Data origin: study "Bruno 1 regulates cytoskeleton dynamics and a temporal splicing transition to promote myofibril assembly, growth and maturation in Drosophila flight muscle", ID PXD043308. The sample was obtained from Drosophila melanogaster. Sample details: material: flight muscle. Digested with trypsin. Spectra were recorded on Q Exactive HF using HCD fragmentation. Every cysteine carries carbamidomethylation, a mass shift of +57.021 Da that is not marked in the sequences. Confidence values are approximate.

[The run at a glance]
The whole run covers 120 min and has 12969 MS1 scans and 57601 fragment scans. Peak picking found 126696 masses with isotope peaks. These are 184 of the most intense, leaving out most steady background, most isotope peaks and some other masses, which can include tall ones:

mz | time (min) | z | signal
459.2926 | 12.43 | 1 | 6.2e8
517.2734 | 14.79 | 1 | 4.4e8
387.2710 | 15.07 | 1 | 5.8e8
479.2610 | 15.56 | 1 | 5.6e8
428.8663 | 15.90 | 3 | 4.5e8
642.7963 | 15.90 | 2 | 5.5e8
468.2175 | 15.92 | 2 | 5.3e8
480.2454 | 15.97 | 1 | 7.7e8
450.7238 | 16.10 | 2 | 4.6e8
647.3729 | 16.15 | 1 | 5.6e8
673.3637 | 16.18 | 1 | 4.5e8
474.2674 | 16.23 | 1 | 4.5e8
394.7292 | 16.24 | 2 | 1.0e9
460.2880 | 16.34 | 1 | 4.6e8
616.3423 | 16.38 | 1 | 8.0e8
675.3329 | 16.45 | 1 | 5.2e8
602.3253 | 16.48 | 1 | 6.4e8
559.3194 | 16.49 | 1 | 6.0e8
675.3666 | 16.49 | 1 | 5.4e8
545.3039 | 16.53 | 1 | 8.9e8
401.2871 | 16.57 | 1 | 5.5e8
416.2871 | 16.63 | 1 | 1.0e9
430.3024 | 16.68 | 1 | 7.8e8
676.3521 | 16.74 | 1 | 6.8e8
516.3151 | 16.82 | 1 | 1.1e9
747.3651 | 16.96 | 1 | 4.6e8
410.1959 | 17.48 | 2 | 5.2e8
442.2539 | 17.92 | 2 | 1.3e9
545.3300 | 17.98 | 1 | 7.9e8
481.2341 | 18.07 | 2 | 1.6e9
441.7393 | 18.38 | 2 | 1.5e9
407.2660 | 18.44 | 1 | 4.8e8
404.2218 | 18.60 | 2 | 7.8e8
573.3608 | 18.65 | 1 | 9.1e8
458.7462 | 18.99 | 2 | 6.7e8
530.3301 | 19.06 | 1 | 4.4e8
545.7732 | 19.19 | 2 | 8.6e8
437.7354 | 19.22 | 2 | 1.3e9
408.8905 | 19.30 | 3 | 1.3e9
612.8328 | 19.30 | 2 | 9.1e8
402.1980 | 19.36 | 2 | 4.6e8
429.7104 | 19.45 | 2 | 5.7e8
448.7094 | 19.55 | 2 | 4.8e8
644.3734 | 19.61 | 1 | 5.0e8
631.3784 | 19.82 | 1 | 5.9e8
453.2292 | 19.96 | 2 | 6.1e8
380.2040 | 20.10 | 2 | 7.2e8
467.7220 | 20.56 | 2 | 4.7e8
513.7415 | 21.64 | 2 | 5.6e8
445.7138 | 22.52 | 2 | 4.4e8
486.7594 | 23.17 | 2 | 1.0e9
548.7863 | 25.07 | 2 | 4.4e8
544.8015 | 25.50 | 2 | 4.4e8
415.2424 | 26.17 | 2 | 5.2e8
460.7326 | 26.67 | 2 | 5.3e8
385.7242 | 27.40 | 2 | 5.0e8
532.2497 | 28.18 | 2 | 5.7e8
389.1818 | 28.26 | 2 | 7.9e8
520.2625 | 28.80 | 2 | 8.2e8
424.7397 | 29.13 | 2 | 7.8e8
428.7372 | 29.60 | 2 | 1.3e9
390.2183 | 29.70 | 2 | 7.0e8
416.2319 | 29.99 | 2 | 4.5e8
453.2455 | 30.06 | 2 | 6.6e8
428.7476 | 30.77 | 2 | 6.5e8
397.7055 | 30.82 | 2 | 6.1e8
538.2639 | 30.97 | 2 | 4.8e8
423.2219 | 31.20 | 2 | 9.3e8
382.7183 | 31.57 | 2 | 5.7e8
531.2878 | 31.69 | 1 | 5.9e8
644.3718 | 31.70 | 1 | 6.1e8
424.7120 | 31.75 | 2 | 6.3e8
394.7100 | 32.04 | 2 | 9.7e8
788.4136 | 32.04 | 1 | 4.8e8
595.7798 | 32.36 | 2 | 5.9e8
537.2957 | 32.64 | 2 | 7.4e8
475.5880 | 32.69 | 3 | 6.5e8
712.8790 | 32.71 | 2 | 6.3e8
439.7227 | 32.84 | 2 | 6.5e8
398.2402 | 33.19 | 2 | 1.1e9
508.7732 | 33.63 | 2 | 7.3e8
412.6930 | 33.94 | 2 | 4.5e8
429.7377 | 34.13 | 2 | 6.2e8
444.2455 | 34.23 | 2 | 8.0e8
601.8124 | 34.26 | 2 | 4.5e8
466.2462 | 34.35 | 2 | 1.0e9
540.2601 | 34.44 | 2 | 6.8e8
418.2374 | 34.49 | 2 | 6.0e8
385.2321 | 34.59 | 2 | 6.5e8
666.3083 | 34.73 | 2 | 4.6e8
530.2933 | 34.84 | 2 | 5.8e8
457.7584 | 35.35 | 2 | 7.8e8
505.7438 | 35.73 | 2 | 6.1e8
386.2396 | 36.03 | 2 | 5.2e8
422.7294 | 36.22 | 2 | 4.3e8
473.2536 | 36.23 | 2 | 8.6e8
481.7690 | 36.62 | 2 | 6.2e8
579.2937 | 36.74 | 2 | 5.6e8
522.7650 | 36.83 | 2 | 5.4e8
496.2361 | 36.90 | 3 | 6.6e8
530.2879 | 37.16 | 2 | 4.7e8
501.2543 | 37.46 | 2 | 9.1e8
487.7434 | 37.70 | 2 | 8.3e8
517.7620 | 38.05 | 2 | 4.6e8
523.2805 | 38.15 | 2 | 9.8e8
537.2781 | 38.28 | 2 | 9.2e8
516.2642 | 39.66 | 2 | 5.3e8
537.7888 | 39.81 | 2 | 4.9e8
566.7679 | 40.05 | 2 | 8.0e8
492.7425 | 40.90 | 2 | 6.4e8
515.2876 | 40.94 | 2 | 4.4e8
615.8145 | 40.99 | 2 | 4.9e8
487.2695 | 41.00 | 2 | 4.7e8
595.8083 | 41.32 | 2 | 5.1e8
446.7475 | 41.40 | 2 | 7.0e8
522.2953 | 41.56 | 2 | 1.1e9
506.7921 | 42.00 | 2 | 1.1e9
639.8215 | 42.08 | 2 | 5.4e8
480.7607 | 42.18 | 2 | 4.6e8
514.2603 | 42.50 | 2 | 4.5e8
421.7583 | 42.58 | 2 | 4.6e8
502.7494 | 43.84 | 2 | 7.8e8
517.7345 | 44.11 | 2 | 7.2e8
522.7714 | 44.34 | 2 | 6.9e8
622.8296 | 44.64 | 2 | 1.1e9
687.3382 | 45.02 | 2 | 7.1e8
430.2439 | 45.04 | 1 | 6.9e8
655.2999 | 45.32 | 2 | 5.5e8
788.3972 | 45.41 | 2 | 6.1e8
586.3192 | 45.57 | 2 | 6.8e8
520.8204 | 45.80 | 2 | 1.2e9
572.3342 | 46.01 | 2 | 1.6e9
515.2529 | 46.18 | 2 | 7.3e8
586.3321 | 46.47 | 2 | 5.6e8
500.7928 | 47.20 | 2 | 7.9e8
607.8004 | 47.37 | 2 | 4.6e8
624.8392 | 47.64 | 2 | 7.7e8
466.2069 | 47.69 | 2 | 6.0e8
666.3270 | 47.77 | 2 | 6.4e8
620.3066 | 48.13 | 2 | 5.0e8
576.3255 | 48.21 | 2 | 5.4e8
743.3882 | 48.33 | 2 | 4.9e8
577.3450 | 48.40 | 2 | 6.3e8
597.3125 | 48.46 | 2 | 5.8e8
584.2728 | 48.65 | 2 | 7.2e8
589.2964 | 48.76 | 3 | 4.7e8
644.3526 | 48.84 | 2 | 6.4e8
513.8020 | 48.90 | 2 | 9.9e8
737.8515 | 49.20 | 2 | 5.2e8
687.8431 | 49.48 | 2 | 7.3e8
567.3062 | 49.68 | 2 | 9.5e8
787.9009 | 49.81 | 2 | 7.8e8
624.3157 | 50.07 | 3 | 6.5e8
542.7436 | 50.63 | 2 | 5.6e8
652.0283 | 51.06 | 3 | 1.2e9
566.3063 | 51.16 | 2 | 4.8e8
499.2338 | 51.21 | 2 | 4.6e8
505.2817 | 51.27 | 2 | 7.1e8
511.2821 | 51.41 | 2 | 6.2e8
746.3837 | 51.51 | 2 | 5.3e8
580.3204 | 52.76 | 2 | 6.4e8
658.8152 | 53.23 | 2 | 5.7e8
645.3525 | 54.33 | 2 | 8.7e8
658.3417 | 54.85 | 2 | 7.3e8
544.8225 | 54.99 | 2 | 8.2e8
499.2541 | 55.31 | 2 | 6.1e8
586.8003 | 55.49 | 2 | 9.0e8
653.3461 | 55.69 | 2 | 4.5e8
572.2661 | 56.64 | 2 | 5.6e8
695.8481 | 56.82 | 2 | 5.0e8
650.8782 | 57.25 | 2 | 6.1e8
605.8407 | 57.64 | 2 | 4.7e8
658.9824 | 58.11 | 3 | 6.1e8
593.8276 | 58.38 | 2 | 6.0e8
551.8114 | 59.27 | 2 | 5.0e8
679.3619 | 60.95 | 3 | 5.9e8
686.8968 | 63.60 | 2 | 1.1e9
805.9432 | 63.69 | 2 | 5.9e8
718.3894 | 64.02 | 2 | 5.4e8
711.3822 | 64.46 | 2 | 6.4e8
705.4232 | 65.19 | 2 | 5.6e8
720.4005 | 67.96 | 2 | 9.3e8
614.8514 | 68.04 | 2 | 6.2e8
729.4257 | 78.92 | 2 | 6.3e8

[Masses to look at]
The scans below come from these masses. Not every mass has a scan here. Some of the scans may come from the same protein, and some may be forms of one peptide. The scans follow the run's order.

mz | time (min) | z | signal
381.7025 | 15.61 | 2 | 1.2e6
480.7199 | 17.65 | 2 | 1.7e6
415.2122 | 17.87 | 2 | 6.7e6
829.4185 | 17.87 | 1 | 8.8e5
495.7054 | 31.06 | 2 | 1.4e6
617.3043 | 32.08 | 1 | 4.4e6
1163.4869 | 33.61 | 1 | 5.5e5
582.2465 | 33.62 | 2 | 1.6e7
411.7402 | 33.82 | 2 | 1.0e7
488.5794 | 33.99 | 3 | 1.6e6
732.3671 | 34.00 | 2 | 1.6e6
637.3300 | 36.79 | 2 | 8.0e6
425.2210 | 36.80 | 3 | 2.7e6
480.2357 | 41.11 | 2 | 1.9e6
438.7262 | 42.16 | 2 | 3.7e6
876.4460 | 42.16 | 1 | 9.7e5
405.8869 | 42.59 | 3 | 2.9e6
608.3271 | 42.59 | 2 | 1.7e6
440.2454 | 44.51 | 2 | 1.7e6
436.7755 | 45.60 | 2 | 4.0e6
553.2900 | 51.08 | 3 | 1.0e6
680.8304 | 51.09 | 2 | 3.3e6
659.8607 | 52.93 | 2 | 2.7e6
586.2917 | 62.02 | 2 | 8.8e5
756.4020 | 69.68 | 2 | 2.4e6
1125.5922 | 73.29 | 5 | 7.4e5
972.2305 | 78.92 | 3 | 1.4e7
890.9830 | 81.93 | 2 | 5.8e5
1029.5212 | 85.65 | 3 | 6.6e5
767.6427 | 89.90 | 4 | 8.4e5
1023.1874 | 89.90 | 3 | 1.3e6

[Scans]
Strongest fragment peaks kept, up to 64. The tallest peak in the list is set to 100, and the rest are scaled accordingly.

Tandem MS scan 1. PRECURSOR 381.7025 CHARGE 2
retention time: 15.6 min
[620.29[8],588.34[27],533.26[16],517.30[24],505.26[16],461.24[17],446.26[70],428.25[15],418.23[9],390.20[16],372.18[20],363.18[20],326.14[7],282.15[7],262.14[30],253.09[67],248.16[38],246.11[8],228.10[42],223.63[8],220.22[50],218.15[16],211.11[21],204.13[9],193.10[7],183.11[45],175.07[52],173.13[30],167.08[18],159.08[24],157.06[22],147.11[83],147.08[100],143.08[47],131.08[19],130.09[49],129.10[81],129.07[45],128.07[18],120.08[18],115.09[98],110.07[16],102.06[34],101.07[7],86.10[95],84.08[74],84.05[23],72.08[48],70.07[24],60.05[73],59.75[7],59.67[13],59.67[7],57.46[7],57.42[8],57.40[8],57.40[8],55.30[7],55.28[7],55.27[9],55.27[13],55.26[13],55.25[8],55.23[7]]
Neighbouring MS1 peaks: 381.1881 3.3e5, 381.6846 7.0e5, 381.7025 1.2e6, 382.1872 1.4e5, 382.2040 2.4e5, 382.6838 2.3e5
Possible peptides:
1) SSAAPTTK 0.98
Ions assigned: {"a_1": 60.05, "imm. P": 70.07, "imm. K-NH3": 84.08, "y_1-H2O": 129.10, "y_1-NH3": 130.09, "a_2": 147.08, "y_1": 147.11, "b_2-H2O": 157.06, "b_2": 175.07, "y_4 2+": 223.63, "b_3-H2O": 228.10, "b_3": 246.11, "y_2": 248.16, "y_4-H2O": 428.25, "y_4": 446.26, "y_5": 517.30, "y_6": 588.34}

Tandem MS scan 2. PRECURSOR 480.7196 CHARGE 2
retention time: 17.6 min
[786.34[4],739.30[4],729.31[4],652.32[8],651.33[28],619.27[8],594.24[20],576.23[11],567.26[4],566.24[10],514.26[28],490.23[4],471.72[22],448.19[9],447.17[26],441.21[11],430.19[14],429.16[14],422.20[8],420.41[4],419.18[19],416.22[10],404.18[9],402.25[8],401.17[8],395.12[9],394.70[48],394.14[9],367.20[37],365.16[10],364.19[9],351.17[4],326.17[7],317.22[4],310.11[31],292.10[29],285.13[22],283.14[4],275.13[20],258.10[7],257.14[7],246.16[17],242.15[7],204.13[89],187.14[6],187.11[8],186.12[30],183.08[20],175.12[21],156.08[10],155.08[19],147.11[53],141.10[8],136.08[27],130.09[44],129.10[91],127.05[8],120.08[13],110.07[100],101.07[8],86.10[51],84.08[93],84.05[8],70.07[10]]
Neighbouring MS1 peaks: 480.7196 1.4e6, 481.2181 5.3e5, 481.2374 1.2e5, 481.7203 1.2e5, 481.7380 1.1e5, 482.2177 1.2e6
Possible peptides:
1) GDHHFYGK 0.99
Ions assigned: {"imm. K-NH3": 84.08, "imm. H": 110.07, "imm. F": 120.08, "y_1-H2O": 129.10, "y_1-NH3": 130.09, "imm. Y": 136.08, "y_1": 147.11, "y_2-H2O": 186.12, "y_2-NH3": 187.11, "y_2": 204.13, "int(HF-CO)": 257.14, "int(HH)": 275.13, "int(HF)": 285.13, "b_3-H2O": 292.10, "b_3": 310.11, "y_5 2+": 326.17, "y_3": 367.20, "y_6 2+": 394.70, "a_4": 419.18, "int(HHF)": 422.20, "b_4-H2O": 429.16, "b_4": 447.17, "p-H2O 2+": 471.72, "y_4": 514.26, "a_5": 566.24, "b_5-H2O": 576.23, "b_5": 594.24, "y_5": 651.33, "b_6-H2O": 739.30}

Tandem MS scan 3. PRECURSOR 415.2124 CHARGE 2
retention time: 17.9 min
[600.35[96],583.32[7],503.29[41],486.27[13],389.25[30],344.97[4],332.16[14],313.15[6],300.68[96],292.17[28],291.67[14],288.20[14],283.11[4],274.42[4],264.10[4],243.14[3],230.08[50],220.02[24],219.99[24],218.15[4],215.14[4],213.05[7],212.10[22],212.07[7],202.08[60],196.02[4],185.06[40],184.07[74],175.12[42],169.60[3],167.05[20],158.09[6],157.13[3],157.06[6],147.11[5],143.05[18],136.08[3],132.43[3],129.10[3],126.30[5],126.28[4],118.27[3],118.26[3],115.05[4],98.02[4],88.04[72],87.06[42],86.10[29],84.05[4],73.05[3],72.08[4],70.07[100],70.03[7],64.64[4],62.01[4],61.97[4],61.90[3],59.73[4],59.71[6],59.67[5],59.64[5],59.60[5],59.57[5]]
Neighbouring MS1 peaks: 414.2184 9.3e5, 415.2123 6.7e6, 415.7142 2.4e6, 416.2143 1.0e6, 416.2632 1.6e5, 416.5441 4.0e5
Possible peptides:
1) NDPNTIR 0.99
Ions assigned: {"imm. P": 70.07, "imm. L/I": 86.10, "a_1": 87.06, "imm. D": 88.04, "y_1-NH3": 158.09, "y_1": 175.12, "a_2": 202.08, "b_2-H2O": 212.07, "int(PN)": 212.10, "b_2-NH3": 213.05, "int(TI)": 215.14, "b_2": 230.08, "y_2": 288.20, "y_5-H2O 2+": 291.67, "y_5-NH3 2+": 292.17, "y_5 2+": 300.68, "int(PNT)": 313.15, "y_3": 389.25, "y_4-NH3": 486.27, "y_4": 503.29, "y_5-NH3": 583.32, "y_5": 600.35}

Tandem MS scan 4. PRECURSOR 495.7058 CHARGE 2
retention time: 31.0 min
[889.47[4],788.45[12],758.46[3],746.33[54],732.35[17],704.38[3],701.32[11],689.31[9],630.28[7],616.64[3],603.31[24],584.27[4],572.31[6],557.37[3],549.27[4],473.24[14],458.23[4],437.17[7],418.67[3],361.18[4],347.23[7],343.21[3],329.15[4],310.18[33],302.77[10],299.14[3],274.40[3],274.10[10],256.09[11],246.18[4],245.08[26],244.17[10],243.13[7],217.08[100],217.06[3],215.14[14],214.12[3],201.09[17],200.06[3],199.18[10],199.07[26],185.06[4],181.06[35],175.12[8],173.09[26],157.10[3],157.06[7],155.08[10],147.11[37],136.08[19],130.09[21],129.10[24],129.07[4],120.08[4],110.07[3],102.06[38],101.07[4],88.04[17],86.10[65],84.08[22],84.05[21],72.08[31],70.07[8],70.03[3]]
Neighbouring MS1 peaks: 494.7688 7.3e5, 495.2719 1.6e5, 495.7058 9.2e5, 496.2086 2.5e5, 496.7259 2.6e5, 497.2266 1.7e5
Possible peptides:
1) DEGSEYYK 0.99
Ions assigned: {"imm. E-H2O": 84.05, "imm. K-NH3": 84.08, "a_1": 88.04, "imm. E": 102.06, "y_1-H2O": 129.10, "y_1-NH3": 130.09, "imm. Y": 136.08, "y_1": 147.11, "a_2": 217.08, "b_2": 245.08, "a_3": 274.10, "y_2": 310.18, "int(GSEY)": 437.17, "y_3": 473.24, "y_4-H2O": 584.27, "y_5": 689.31, "y_6": 746.33}

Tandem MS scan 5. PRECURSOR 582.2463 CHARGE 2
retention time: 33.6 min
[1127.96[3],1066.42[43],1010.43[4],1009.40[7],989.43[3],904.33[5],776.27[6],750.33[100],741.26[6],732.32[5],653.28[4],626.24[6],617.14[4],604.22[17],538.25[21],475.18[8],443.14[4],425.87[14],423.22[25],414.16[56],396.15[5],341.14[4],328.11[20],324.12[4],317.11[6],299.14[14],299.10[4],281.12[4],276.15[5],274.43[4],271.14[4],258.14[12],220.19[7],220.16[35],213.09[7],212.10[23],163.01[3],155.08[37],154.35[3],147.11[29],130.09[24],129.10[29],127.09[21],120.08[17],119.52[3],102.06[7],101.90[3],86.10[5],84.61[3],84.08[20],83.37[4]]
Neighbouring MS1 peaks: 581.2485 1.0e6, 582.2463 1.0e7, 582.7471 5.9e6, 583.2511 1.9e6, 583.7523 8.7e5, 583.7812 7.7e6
Possible peptides:
1) PGGSDPDDFEK 0.99
Ions assigned: {"imm. K-NH3": 84.08, "imm. E": 102.06, "imm. F": 120.08, "a_2": 127.09, "y_1-H2O": 129.10, "y_1-NH3": 130.09, "y_1": 147.11, "b_2": 155.08, "b_3": 212.10, "int(DP)": 213.09, "y_2-H2O": 258.14, "a_4": 271.14, "y_2": 276.15, "b_4-H2O": 281.12, "b_4": 299.14, "int(GGSD)": 317.11, "int(DPD)": 328.11, "b_5-H2O": 396.15, "b_5": 414.16, "y_3": 423.22, "int(DPDD)": 443.14, "int(PDDF)": 475.18, "y_4": 538.25, "int(PDDFE)": 604.22, "b_7": 626.24, "y_5": 653.28, "y_6-H2O": 732.32, "b_8": 741.26, "y_6": 750.33, "y_9": 1009.40, "y_10": 1066.42}

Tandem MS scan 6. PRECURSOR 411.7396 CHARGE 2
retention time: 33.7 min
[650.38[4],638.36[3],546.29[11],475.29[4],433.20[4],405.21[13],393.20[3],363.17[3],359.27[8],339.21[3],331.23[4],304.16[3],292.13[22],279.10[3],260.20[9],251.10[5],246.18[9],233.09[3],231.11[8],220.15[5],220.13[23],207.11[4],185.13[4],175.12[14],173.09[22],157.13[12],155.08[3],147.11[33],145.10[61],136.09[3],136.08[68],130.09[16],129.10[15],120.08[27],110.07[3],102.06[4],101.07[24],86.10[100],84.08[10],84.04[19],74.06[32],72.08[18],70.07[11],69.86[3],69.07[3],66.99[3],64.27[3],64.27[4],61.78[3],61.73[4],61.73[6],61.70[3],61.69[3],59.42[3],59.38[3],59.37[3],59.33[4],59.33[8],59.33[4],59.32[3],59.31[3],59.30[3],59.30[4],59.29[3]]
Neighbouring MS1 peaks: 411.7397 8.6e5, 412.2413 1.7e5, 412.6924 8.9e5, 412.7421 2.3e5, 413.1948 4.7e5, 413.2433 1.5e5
Possible peptides:
1) TAYQIVK 0.25
Ions assigned: {"imm. V": 72.08, "a_1": 74.06, "imm. Q-NH3": 84.04, "imm. K-NH3": 84.08, "imm. L/I": 86.10, "imm. Q": 101.07, "y_1-H2O": 129.10, "y_1-NH3": 130.09, "imm. Y": 136.08, "a_2": 145.10, "y_1": 147.11, "b_2-H2O": 155.08, "b_2": 173.09, "y_2": 246.18, "int(YQ)": 292.13, "y_3": 359.27, "int(AYQ)": 363.17, "int(YQI)": 405.21, "y_5": 650.38}

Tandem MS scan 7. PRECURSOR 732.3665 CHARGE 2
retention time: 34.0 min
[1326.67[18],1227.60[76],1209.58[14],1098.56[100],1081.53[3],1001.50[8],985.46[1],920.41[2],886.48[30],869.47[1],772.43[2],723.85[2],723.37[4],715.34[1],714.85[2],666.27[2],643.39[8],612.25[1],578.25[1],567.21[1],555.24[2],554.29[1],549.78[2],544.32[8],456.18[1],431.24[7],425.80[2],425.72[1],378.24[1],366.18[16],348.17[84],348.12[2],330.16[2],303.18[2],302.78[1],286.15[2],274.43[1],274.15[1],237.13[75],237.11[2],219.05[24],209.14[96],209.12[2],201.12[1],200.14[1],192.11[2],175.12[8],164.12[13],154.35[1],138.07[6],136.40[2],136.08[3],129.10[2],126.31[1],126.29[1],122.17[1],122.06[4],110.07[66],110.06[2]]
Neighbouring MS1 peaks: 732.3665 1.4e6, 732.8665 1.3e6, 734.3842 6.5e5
Possible peptides:
1) HVEPDNEVIQQR 0.99
Ions assigned: {"imm. H": 110.07, "y_1": 175.12, "a_2": 209.14, "b_2": 237.13, "y_2-NH3": 286.15, "y_2": 303.18, "b_3-H2O": 348.17, "b_3": 366.18, "y_3": 431.24, "int(EPDN)": 456.18, "y_4": 544.32, "y_9 2+": 549.78, "int(PDNEV)": 555.24, "b_5": 578.25, "y_5": 643.39, "p-H2O 2+": 723.37, "p-NH3 2+": 723.85, "y_6": 772.43, "y_7": 886.48, "b_8": 920.41, "y_8": 1001.50, "y_9-NH3": 1081.53, "y_9": 1098.56, "y_10-H2O": 1209.58, "y_10": 1227.60, "y_11": 1326.67}

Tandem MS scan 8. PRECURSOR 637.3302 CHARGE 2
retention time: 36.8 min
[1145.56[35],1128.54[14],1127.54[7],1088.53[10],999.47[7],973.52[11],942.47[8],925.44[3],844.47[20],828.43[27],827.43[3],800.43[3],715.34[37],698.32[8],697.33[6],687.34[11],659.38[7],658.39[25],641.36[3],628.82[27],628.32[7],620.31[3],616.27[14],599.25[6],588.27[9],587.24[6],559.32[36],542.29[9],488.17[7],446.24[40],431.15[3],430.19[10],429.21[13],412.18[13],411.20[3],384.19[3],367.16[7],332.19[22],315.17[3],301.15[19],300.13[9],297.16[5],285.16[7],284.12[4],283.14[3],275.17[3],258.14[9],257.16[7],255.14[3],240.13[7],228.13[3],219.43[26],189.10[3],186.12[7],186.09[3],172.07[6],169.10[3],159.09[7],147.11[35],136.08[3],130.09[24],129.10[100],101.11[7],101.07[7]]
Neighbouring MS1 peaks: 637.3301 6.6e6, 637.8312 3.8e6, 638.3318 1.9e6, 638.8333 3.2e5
Possible peptides:
1) KGDEWVINGQK 0.99
Ions assigned: {"imm. Q": 101.07, "a_1": 101.11, "y_1-H2O": 129.10, "y_1-NH3": 130.09, "y_1": 147.11, "imm. W": 159.09, "b_2-NH3": 169.10, "int(NG)": 172.07, "int(GQ)": 186.09, "b_2": 186.12, "int(IN)": 228.13, "y_2-H2O": 257.16, "y_2-NH3": 258.14, "y_2": 275.17, "b_3-H2O": 283.14, "b_3-NH3": 284.12, "int(ING)": 285.16, "b_5-NH3 2+": 300.13, "b_3": 301.15, "y_3-NH3": 315.17, "y_3": 332.19, "b_4-H2O": 412.18, "y_4-NH3": 429.21, "b_4": 430.19, "int(DEW)": 431.15, "y_4": 446.24, "int(GDEW)": 488.17, "y_5-NH3": 542.29, "y_5": 559.32, "b_5-NH3": 599.25, "b_5": 616.27, "p-H2O 2+": 628.32, "p-NH3 2+": 628.82, "y_6-NH3": 641.36, "y_6": 658.39, "b_6-H2O": 697.33, "b_6-NH3": 698.32, "b_6": 715.34, "a_7": 800.43, "y_7-NH3": 827.43, "b_7": 828.43, "y_7": 844.47, "b_8-NH3": 925.44, "b_8": 942.47, "y_8": 973.52, "b_9": 999.47, "y_9": 1088.53, "b_10": 1127.54, "y_10-NH3": 1128.54, "y_10": 1145.56}

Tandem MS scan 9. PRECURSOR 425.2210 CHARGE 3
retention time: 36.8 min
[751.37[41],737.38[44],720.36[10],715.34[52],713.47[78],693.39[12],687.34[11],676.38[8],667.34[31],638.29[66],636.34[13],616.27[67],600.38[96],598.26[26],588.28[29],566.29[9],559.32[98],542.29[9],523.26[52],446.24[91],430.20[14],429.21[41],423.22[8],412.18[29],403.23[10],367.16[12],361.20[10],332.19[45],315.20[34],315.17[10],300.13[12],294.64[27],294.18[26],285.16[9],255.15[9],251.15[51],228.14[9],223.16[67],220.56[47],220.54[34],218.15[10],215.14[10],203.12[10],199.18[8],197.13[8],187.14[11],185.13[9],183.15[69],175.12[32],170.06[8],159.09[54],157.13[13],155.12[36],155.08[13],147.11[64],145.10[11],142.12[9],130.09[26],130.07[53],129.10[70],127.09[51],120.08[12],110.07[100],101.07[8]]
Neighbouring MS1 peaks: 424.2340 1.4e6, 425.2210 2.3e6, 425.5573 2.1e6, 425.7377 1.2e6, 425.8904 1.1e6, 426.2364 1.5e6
Same neutral mass as scan 8, in a different charge state and at about the same time. The peaks in common include scan 8's b_4, b_5, b_6, y_1, y_3, y_4 and y_5.
Possible peptides:
1) KGDEWVINGQK 0.99
Ions assigned: {"imm. Q": 101.07, "y_1-H2O": 129.10, "y_1-NH3": 130.09, "y_1": 147.11, "imm. W": 159.09, "int(ING)": 285.16, "b_5-NH3 2+": 300.13, "y_3-NH3": 315.17, "y_3": 332.19, "b_4-H2O": 412.18, "y_4-NH3": 429.21, "b_4": 430.20, "y_4": 446.24, "y_5-NH3": 542.29, "y_5": 559.32, "a_5": 588.28, "b_5-H2O": 598.26, "b_5": 616.27, "a_6": 687.34, "b_6": 715.34}

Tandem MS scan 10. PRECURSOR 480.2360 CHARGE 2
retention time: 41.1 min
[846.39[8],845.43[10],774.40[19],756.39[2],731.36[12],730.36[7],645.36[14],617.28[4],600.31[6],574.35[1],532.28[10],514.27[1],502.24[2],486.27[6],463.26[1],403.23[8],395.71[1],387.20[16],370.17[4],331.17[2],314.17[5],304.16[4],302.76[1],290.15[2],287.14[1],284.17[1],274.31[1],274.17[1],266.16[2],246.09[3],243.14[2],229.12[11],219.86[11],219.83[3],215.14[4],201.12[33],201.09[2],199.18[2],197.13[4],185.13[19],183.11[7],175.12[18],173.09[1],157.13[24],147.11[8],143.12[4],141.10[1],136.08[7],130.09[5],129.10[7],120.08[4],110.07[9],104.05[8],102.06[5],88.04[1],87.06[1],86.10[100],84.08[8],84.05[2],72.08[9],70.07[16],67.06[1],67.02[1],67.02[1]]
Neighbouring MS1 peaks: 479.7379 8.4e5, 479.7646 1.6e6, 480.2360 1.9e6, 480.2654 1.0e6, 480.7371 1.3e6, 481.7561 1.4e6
Possible peptides:
1) IDMNVPDR 0.99
Ions assigned: {"imm. P": 70.07, "imm. V": 72.08, "imm. L/I": 86.10, "imm. N": 87.06, "imm. D": 88.04, "imm. M": 104.05, "y_1": 175.12, "int(VP)": 197.13, "a_2": 201.12, "b_2": 229.12, "int(MN)": 246.09, "y_2": 290.15, "y_3-NH3": 370.17, "y_3": 387.20, "y_4": 486.27, "y_5": 600.31, "y_6": 731.36, "y_7": 846.39}
Probable second peptide in the scan: LAELEVER, 2+, precursor 479.76. Ions: b_2 185.13, y_2 304.16, b_3 314.17, y_3 403.23, y_4 532.28, y_5 645.36, y_6 774.40, y_7 845.43

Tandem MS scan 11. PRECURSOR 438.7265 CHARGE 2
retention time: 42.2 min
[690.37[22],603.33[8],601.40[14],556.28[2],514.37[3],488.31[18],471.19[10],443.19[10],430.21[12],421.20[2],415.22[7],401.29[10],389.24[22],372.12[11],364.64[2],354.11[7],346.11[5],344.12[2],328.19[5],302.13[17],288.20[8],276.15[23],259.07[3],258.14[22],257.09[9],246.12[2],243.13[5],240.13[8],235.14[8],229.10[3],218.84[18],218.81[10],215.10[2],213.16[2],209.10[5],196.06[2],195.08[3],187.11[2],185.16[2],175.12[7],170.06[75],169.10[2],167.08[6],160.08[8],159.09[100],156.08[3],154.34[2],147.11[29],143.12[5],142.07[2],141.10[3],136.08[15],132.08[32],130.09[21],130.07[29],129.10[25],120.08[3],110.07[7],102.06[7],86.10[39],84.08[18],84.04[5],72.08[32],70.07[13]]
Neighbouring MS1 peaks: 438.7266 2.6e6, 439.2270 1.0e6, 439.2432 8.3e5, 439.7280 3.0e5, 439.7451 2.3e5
Possible peptides:
1) WSDVLEK 0.99
Ions assigned: {"imm. V": 72.08, "imm. E-H2O": 84.04, "imm. K-NH3": 84.08, "imm. L/I": 86.10, "imm. E": 102.06, "y_1-H2O": 129.10, "y_1-NH3": 130.09, "y_1": 147.11, "imm. W": 159.09, "int(VL-CO)": 185.16, "int(DV-CO)": 187.11, "int(VL)": 213.16, "int(DV)": 215.10, "int(LE)": 243.13, "a_2": 246.12, "y_2-H2O": 258.14, "y_2": 276.15, "int(SDV)": 302.13, "int(DVL)": 328.19, "y_3": 389.24, "int(SDVL)": 415.22, "p-NH3 2+": 430.21, "y_4": 488.31, "y_5": 603.33, "y_6": 690.37}

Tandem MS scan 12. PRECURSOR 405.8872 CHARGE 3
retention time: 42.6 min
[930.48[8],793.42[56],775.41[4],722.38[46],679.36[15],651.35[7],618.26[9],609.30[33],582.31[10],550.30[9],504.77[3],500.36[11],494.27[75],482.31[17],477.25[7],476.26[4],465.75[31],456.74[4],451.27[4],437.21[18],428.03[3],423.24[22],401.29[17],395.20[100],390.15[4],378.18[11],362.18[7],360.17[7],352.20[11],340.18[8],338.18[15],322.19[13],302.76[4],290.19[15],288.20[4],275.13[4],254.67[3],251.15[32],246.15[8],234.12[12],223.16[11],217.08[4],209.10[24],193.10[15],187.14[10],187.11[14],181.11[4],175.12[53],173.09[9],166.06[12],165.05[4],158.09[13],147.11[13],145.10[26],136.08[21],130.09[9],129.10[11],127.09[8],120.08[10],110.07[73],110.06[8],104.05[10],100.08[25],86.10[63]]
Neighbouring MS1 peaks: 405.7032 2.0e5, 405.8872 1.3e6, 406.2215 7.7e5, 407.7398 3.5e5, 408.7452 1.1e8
Possible peptides:
1) ATLHAIDVGYR 0.99
Ions assigned: {"imm. L/I": 86.10, "imm. H": 110.07, "imm. Y": 136.08, "a_2": 145.10, "y_1-NH3": 158.09, "b_2": 173.09, "y_1": 175.12, "int(HA-CO)": 181.11, "int(HA)": 209.10, "int(LH-CO)": 223.16, "int(LH)": 251.15, "int(LHA)": 322.19, "y_2": 338.18, "int(TLH)": 352.20, "y_3-NH3": 378.18, "y_3": 395.20, "b_4": 423.24, "int(HAID)": 437.21, "y_8-H2O 2+": 456.74, "y_8 2+": 465.75, "b_5-H2O": 476.26, "b_5": 494.27, "y_5": 609.30, "b_7": 722.38, "y_7-H2O": 775.41, "y_7": 793.42, "y_8": 930.48}
Probable second peptide in the scan: HHDIDVVLIR, 3+, precursor 406.23. Ions: b_2 275.13, y_2 288.20, b_3 390.15, y_3 401.29, y_4 500.36, b_5 618.26

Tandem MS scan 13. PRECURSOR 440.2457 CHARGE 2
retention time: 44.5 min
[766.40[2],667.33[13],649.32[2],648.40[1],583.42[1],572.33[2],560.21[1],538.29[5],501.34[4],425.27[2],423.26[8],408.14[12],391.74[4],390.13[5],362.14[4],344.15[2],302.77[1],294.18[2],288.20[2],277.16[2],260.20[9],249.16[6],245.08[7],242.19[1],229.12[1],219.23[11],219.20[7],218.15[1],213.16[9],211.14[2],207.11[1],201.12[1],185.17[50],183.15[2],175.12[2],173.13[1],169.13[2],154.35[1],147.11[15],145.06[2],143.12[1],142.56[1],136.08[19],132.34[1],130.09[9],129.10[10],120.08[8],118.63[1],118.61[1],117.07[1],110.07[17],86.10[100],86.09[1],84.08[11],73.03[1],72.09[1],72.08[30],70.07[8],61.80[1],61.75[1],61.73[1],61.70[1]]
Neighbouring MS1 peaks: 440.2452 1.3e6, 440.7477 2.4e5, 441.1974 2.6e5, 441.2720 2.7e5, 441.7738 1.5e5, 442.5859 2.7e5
Possible peptides:
1) LVEDYLK 0.99
Ions assigned: {"imm. V": 72.08, "imm. K-NH3": 84.08, "imm. L/I": 86.10, "y_1-H2O": 129.10, "y_1-NH3": 130.09, "imm. Y": 136.08, "y_1": 147.11, "a_2": 185.17, "int(VE-CO)": 201.12, "b_2": 213.16, "int(VE)": 229.12, "y_2-H2O": 242.19, "int(ED)": 245.08, "int(YL-CO)": 249.16, "y_2": 260.20, "int(YL)": 277.16, "int(VED)": 344.15, "int(EDY-H2O)": 390.13, "int(EDY)": 408.14, "y_3": 423.26, "y_4": 538.29, "y_5-H2O": 649.32, "y_5": 667.33, "y_6": 766.40}

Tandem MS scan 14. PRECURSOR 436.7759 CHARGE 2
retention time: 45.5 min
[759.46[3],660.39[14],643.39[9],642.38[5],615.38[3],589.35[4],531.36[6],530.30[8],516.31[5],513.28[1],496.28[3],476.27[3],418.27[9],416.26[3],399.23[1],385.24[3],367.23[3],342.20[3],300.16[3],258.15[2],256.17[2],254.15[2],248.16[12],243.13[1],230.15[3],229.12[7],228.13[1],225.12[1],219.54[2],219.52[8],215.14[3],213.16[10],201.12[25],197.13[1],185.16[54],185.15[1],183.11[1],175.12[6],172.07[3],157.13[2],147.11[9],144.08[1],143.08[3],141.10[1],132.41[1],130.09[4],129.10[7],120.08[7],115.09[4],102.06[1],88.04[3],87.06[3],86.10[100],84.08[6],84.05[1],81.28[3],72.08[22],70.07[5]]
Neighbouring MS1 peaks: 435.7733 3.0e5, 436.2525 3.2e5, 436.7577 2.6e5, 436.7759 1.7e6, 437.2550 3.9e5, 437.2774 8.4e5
Possible peptides:
1) LVELGLTK 0.99
Ions assigned: {"imm. V": 72.08, "imm. E-H2O": 84.05, "imm. K-NH3": 84.08, "imm. L/I": 86.10, "imm. E": 102.06, "y_1-H2O": 129.10, "y_1-NH3": 130.09, "y_1": 147.11, "a_2": 185.16, "int(LT-H2O)": 197.13, "y_4-NH3 2+": 201.12, "b_2": 213.16, "int(LT)": 215.14, "int(EL-H2O)": 225.12, "int(VE)": 229.12, "y_2-H2O": 230.15, "int(EL)": 243.13, "y_2": 248.16, "int(ELG)": 300.16, "b_3": 342.20, "int(LGLT)": 385.24, "y_4": 418.27, "y_6-H2O": 642.38, "y_6": 660.39, "y_7": 759.46}

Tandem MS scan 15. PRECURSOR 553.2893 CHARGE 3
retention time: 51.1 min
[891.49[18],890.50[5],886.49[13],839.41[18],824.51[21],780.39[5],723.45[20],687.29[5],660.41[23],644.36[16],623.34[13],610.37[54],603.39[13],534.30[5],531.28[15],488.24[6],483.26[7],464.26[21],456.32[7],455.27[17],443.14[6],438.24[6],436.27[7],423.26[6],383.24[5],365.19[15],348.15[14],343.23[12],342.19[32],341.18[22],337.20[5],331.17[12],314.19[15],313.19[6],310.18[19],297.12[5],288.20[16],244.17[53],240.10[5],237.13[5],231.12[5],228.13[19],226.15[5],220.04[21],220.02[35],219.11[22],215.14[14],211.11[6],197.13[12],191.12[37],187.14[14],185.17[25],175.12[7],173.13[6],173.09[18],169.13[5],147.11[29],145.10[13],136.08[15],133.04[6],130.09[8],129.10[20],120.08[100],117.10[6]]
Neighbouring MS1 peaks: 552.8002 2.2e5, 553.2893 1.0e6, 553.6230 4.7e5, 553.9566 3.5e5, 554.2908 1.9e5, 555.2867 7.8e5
Possible peptides:
1) VQQDDTFTIGGLHVK 0.99
Ions assigned: {"imm. F": 120.08, "y_1-H2O": 129.10, "y_1-NH3": 130.09, "y_1": 147.11, "b_2-NH3": 211.11, "b_2": 228.13, "int(GGLH)": 365.19, "y_3": 383.24, "y_6": 610.37, "b_6": 687.29, "y_7": 723.45, "y_8": 824.51}
Probable second peptide in the scan: AFEILTADPK, 2+, precursor 552.80. Ions: b_2 219.11, y_2 244.17, b_3 348.15, y_5 531.28, y_6 644.36, y_8 886.49

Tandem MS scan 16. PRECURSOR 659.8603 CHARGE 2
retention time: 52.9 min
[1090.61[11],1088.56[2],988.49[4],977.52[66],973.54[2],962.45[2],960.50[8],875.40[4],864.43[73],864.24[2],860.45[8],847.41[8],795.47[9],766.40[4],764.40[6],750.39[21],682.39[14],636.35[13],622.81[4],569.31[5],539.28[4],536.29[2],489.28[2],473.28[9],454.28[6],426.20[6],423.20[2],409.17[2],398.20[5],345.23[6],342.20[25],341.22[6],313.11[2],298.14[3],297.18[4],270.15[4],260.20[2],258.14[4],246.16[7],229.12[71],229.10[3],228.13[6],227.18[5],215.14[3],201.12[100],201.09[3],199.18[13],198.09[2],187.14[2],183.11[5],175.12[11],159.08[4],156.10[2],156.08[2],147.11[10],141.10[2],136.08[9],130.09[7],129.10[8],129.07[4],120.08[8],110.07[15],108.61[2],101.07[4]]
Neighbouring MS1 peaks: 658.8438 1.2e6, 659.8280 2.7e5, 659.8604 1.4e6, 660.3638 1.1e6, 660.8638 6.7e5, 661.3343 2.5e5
Possible peptides:
1) DLIINNYQVAR 0.99
Ions assigned: {"imm. Q": 101.07, "imm. Y": 136.08, "y_1": 175.12, "int(LI-CO)": 199.18, "a_2": 201.12, "int(LI)": 227.18, "int(IN)": 228.13, "int(NN)": 229.10, "b_2": 229.12, "y_2": 246.16, "int(IIN)": 341.22, "b_3": 342.20, "y_3": 345.23, "y_4": 473.28, "y_5": 636.35, "y_6": 750.39, "y_7-NH3": 847.41, "y_7": 864.43, "y_8-NH3": 960.50, "y_8": 977.52, "y_9": 1090.61}

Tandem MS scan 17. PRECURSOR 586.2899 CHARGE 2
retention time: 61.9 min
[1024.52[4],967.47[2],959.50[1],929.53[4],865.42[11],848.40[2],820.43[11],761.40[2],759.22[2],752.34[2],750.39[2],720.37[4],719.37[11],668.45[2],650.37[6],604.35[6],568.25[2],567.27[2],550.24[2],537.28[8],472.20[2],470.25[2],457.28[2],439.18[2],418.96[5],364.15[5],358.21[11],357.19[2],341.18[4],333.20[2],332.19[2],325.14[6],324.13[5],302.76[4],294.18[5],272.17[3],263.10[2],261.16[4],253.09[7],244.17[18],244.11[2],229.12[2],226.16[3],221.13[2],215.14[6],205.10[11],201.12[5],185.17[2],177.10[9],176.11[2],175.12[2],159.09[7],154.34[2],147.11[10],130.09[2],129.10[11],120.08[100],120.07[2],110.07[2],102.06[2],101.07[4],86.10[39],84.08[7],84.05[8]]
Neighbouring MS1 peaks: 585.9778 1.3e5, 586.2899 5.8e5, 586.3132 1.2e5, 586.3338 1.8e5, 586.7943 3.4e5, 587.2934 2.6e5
Possible peptides:
1) FGFTDFVNPK 0.90
Ions assigned: {"imm. K-NH3": 84.08, "imm. F": 120.08, "y_1-H2O": 129.10, "y_1-NH3": 130.09, "y_1": 147.11, "a_2": 177.10, "b_2": 205.10, "y_2-H2O": 226.16, "y_2": 244.17, "int(DF)": 263.10, "y_3-NH3": 341.18, "y_3": 358.21, "int(FTD)": 364.15, "y_4": 457.28, "b_5-H2O": 550.24, "b_5": 568.25, "y_5": 604.35, "y_6": 719.37, "y_7": 820.43, "y_8": 967.47, "y_9": 1024.52}

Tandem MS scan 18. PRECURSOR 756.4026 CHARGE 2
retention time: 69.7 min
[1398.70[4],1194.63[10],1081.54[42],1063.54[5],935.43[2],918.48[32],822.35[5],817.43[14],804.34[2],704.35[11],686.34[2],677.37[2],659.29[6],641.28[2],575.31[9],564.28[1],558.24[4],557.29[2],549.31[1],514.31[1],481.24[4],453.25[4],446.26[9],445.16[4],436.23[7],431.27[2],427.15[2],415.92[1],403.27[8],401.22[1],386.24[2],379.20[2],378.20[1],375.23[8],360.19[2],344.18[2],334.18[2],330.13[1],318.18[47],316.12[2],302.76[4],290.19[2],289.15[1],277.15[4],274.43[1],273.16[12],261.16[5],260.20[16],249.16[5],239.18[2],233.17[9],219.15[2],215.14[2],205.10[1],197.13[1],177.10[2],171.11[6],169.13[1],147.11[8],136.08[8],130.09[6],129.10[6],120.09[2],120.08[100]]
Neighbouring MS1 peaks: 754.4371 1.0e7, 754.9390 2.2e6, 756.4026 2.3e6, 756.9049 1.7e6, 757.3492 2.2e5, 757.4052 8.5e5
Possible peptides:
1) LGFLYTLEEADIK 0.99
Ions assigned: {"imm. F": 120.08, "y_1-H2O": 129.10, "y_1-NH3": 130.09, "imm. Y": 136.08, "y_1": 147.11, "b_2": 171.11, "int(GF-CO)": 177.10, "int(TL-H2O)": 197.13, "int(GF)": 205.10, "int(TL)": 215.14, "int(FL-CO)": 233.17, "int(LY-CO)": 249.16, "y_2": 260.20, "int(FL)": 261.16, "int(LY)": 277.15, "a_3": 290.19, "int(EAD)": 316.12, "b_3": 318.18, "int(EEA)": 330.13, "int(TLE)": 344.18, "int(LYT-H2O)": 360.19, "y_3": 375.23, "int(LYT)": 378.20, "a_4": 403.27, "b_4": 431.27, "int(EEAD)": 445.16, "y_4": 446.26, "int(GFLY)": 481.24, "y_5-H2O": 557.29, "y_5": 575.31, "b_6-H2O": 677.37, "y_6-H2O": 686.34, "y_6": 704.35, "y_7": 817.43, "y_8": 918.48, "y_9-H2O": 1063.54, "y_9": 1081.54, "y_10": 1194.63}

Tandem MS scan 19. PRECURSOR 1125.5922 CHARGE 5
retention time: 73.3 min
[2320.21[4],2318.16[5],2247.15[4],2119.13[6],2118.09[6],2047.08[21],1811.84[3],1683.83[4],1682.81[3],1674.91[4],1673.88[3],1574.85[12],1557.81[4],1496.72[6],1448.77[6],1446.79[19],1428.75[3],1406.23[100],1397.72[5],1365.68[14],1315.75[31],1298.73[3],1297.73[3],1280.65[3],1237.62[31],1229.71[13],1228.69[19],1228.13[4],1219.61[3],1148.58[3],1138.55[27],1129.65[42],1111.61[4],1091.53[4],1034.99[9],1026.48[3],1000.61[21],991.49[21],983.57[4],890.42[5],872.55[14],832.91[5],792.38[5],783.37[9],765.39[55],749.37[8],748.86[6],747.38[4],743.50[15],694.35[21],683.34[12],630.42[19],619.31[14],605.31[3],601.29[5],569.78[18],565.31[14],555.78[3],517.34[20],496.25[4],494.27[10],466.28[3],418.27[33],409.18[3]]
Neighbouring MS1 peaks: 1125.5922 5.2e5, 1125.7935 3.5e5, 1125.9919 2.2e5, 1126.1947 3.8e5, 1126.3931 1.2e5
Possible peptides: unknown

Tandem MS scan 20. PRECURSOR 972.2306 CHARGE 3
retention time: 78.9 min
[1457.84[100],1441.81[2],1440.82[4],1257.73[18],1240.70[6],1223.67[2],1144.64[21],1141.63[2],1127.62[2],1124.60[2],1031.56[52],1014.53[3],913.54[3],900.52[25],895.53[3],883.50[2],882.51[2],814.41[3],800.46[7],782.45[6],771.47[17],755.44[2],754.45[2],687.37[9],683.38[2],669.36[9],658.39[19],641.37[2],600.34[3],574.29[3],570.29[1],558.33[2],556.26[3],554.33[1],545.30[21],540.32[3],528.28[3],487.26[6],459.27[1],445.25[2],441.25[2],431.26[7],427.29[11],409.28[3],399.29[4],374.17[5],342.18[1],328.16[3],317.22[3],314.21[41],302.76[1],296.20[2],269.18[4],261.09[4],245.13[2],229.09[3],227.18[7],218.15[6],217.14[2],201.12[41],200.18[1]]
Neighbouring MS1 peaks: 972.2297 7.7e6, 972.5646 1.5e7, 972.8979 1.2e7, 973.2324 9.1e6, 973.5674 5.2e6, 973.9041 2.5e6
Possible peptides: unknown

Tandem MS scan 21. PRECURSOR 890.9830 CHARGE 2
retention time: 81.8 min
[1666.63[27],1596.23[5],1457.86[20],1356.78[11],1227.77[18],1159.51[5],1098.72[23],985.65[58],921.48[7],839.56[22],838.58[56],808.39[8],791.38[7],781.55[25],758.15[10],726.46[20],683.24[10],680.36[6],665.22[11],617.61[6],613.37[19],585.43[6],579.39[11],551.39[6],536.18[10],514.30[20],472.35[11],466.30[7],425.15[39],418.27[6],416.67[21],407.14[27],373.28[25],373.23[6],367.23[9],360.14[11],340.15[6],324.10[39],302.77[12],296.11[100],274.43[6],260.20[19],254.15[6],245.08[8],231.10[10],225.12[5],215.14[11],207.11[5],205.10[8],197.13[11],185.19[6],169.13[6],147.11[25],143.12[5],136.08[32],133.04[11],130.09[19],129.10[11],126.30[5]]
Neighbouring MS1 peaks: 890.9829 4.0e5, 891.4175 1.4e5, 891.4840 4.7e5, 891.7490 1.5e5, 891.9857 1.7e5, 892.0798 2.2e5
Possible peptides:
1) CYTEEIFGPVLVILK 0.99
Ions assigned: {"y_1-H2O": 129.10, "y_1-NH3": 130.09, "a_1": 133.04, "imm. Y": 136.08, "y_1": 147.11, "int(PV-CO)": 169.13, "int(PV)": 197.13, "int(FG)": 205.10, "int(TE)": 231.10, "int(GPV)": 254.15, "y_2": 260.20, "a_2": 296.11, "b_2": 324.10, "int(TEE)": 360.14, "int(GPVL)": 367.23, "y_3": 373.28, "b_3-H2O": 407.14, "b_3": 425.15, "y_4": 472.35, "b_4-H2O": 536.18, "y_5": 585.43, "b_5-H2O": 665.22, "b_5": 683.24, "y_7": 781.55, "y_8": 838.58, "y_10": 1098.72, "y_11": 1227.77, "y_13": 1457.86}

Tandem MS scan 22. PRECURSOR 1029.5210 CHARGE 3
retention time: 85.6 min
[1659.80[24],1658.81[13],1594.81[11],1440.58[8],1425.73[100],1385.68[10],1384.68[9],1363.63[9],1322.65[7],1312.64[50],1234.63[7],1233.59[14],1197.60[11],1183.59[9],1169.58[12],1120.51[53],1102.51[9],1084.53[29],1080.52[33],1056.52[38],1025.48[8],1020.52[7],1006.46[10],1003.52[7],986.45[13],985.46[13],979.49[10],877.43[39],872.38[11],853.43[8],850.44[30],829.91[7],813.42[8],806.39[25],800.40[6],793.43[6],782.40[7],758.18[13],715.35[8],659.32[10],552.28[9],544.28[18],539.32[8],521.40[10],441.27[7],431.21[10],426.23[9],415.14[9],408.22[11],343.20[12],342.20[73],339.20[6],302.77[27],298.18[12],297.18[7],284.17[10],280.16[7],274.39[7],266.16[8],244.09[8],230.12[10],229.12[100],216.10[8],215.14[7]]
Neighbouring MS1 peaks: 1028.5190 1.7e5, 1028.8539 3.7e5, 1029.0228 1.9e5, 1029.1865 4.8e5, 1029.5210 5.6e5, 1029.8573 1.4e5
Possible peptides:
1) DLLVDEFITHELPLSQINEAFDLM(ox)HK selected as M+3 0.98
Ions assigned: {"int(IT)": 215.14, "int(SQ)": 216.10, "b_2": 229.12, "int(NE)": 244.09, "y_2-H2O": 266.16, "int(PLS-H2O)": 280.16, "y_2": 284.17, "int(PLS)": 298.18, "b_3": 342.20, "int(PLSQ)": 426.23, "y_3": 431.21, "b_4": 441.27, "int(PLSQI)": 539.32, "y_4": 544.28, "y_5": 659.32, "y_6": 806.39, "y_7-CH4SO": 813.42, "y_14 2+": 829.91, "y_7": 877.43, "y_8": 1006.46, "y_9-H2O": 1102.51, "y_9": 1120.51, "b_10": 1183.59, "y_10": 1233.59, "b_11": 1312.64, "y_12-CH4SO": 1384.68, "y_12-CH4SO iso1": 1385.68, "b_12": 1425.73, "y_14": 1658.81, "y_14 iso1": 1659.80}

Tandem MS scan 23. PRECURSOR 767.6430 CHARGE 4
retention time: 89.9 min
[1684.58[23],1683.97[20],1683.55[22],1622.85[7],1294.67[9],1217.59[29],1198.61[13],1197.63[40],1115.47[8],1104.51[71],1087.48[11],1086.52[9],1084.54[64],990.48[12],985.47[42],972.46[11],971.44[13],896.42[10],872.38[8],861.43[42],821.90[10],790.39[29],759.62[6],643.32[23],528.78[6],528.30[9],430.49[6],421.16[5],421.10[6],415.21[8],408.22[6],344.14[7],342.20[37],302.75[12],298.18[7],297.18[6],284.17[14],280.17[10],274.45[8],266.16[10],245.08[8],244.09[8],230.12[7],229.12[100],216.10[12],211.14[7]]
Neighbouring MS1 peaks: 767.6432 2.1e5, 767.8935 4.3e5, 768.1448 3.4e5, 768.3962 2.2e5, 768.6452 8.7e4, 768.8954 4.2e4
Possible peptides:
1) DLLVDEFITHELPLSQINEAFDLMHK 0.90
Ions assigned: {"int(LP)": 211.14, "int(SQ)": 216.10, "b_2": 229.12, "int(NE)": 244.09, "int(DE)": 245.08, "y_2-H2O": 266.16, "int(PLS-H2O)": 280.17, "y_2": 284.17, "int(PLS)": 298.18, "b_3": 342.20, "int(VDE)": 344.14, "y_3": 415.21, "y_4": 528.30, "y_5": 643.32, "y_6": 790.39, "y_7": 861.43, "y_8-H2O": 972.46, "y_8": 990.48, "y_9-H2O": 1086.52, "y_9-NH3": 1087.48, "y_9": 1104.51, "y_10": 1217.59}

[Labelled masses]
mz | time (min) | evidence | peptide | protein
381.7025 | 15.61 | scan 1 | SSAAPTTK | CG17896
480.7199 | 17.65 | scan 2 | GDHHFYGK | CG17896
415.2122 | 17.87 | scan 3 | NDPNTIR | Rho1
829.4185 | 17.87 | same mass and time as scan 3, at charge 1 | NDPNTIR | Rho1
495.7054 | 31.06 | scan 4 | DEGSEYYK | Mipp1
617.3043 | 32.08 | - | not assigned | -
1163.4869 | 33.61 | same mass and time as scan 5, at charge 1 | PGGSDPDDFEK | RpS7
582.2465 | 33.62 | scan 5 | PGGSDPDDFEK | RpS7
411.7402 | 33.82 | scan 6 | TAYQIVK (only a guess) | Mipp1, if the peptide is right
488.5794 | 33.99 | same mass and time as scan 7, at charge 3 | HVEPDNEVIQQR | hydroxyacylglutathione hydrolase (H1UUD4)
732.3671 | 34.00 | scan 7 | HVEPDNEVIQQR | hydroxyacylglutathione hydrolase (H1UUD4)
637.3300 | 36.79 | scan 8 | KGDEWVINGQK | Mcad
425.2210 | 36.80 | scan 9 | KGDEWVINGQK | Mcad
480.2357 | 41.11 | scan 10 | IDMNVPDR | Tango11
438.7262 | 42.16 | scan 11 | WSDVLEK | Mipp1
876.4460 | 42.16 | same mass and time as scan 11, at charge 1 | WSDVLEK | Mipp1
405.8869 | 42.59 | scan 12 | ATLHAIDVGYR | Ar3
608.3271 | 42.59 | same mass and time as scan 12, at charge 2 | ATLHAIDVGYR | Ar3
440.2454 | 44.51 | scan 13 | LVEDYLK | Fdh
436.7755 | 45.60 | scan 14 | LVELGLTK | Ar3
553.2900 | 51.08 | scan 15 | VQQDDTFTIGGLHVK | hydroxyacylglutathione hydrolase (H1UUD4)
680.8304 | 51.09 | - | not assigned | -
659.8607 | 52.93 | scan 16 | DLIINNYQVAR | Mipp1
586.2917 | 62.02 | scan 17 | FGFTDFVNPK | Fdh
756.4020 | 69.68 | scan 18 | LGFLYTLEEADIK | Mipp1
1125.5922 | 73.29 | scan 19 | not assigned | -
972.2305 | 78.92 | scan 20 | not assigned | -
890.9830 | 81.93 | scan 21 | CYTEEIFGPVLVILK | CG17896
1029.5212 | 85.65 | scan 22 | DLLVDEFITHELPLSQINEAFDLM(ox)HK selected as M+3 | Fdh
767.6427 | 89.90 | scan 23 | DLLVDEFITHELPLSQINEAFDLMHK | Fdh
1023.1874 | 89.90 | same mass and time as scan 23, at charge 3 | DLLVDEFITHELPLSQINEAFDLMHK | Fdh

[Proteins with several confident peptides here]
- Scans 1, 2 and 21: 3 peptides of Probable methylmalonate-semialdehyde/malonate-semialdehyde dehydrogenase [acylating], mitochondrial (CG17896, Q7KW39). These scans cover residues 20-27, 399-413 and 479-486 of its 520 residues.
- Scans 4, 11, 16 and 18: 4 peptides of Multiple inositol polyphosphate phosphatase 1 (Mipp1, Q9VV72). These scans cover residues 88-98, 219-226, 244-256 and 418-424 of its 467 residues. Scan 6 may belong here too.
- Scans 7 and 15: 2 peptides of hydroxyacylglutathione hydrolase (CG4365-RC, H1UUD4). These scans cover residues 191-205 and 287-298 of its 360 residues.
- Scans 12 and 14: 2 peptides of BcDNA.GH10614 (Ar3, Q9Y112). These scans cover residues 34-44 and 153-160 of its 316 residues.
- Scans 13, 17, 22 and 23: 3 peptides of Alcohol dehydrogenase class-3 (Fdh, P46415). These scans cover residues 238-247, 336-342 and 344-369 of its 379 residues.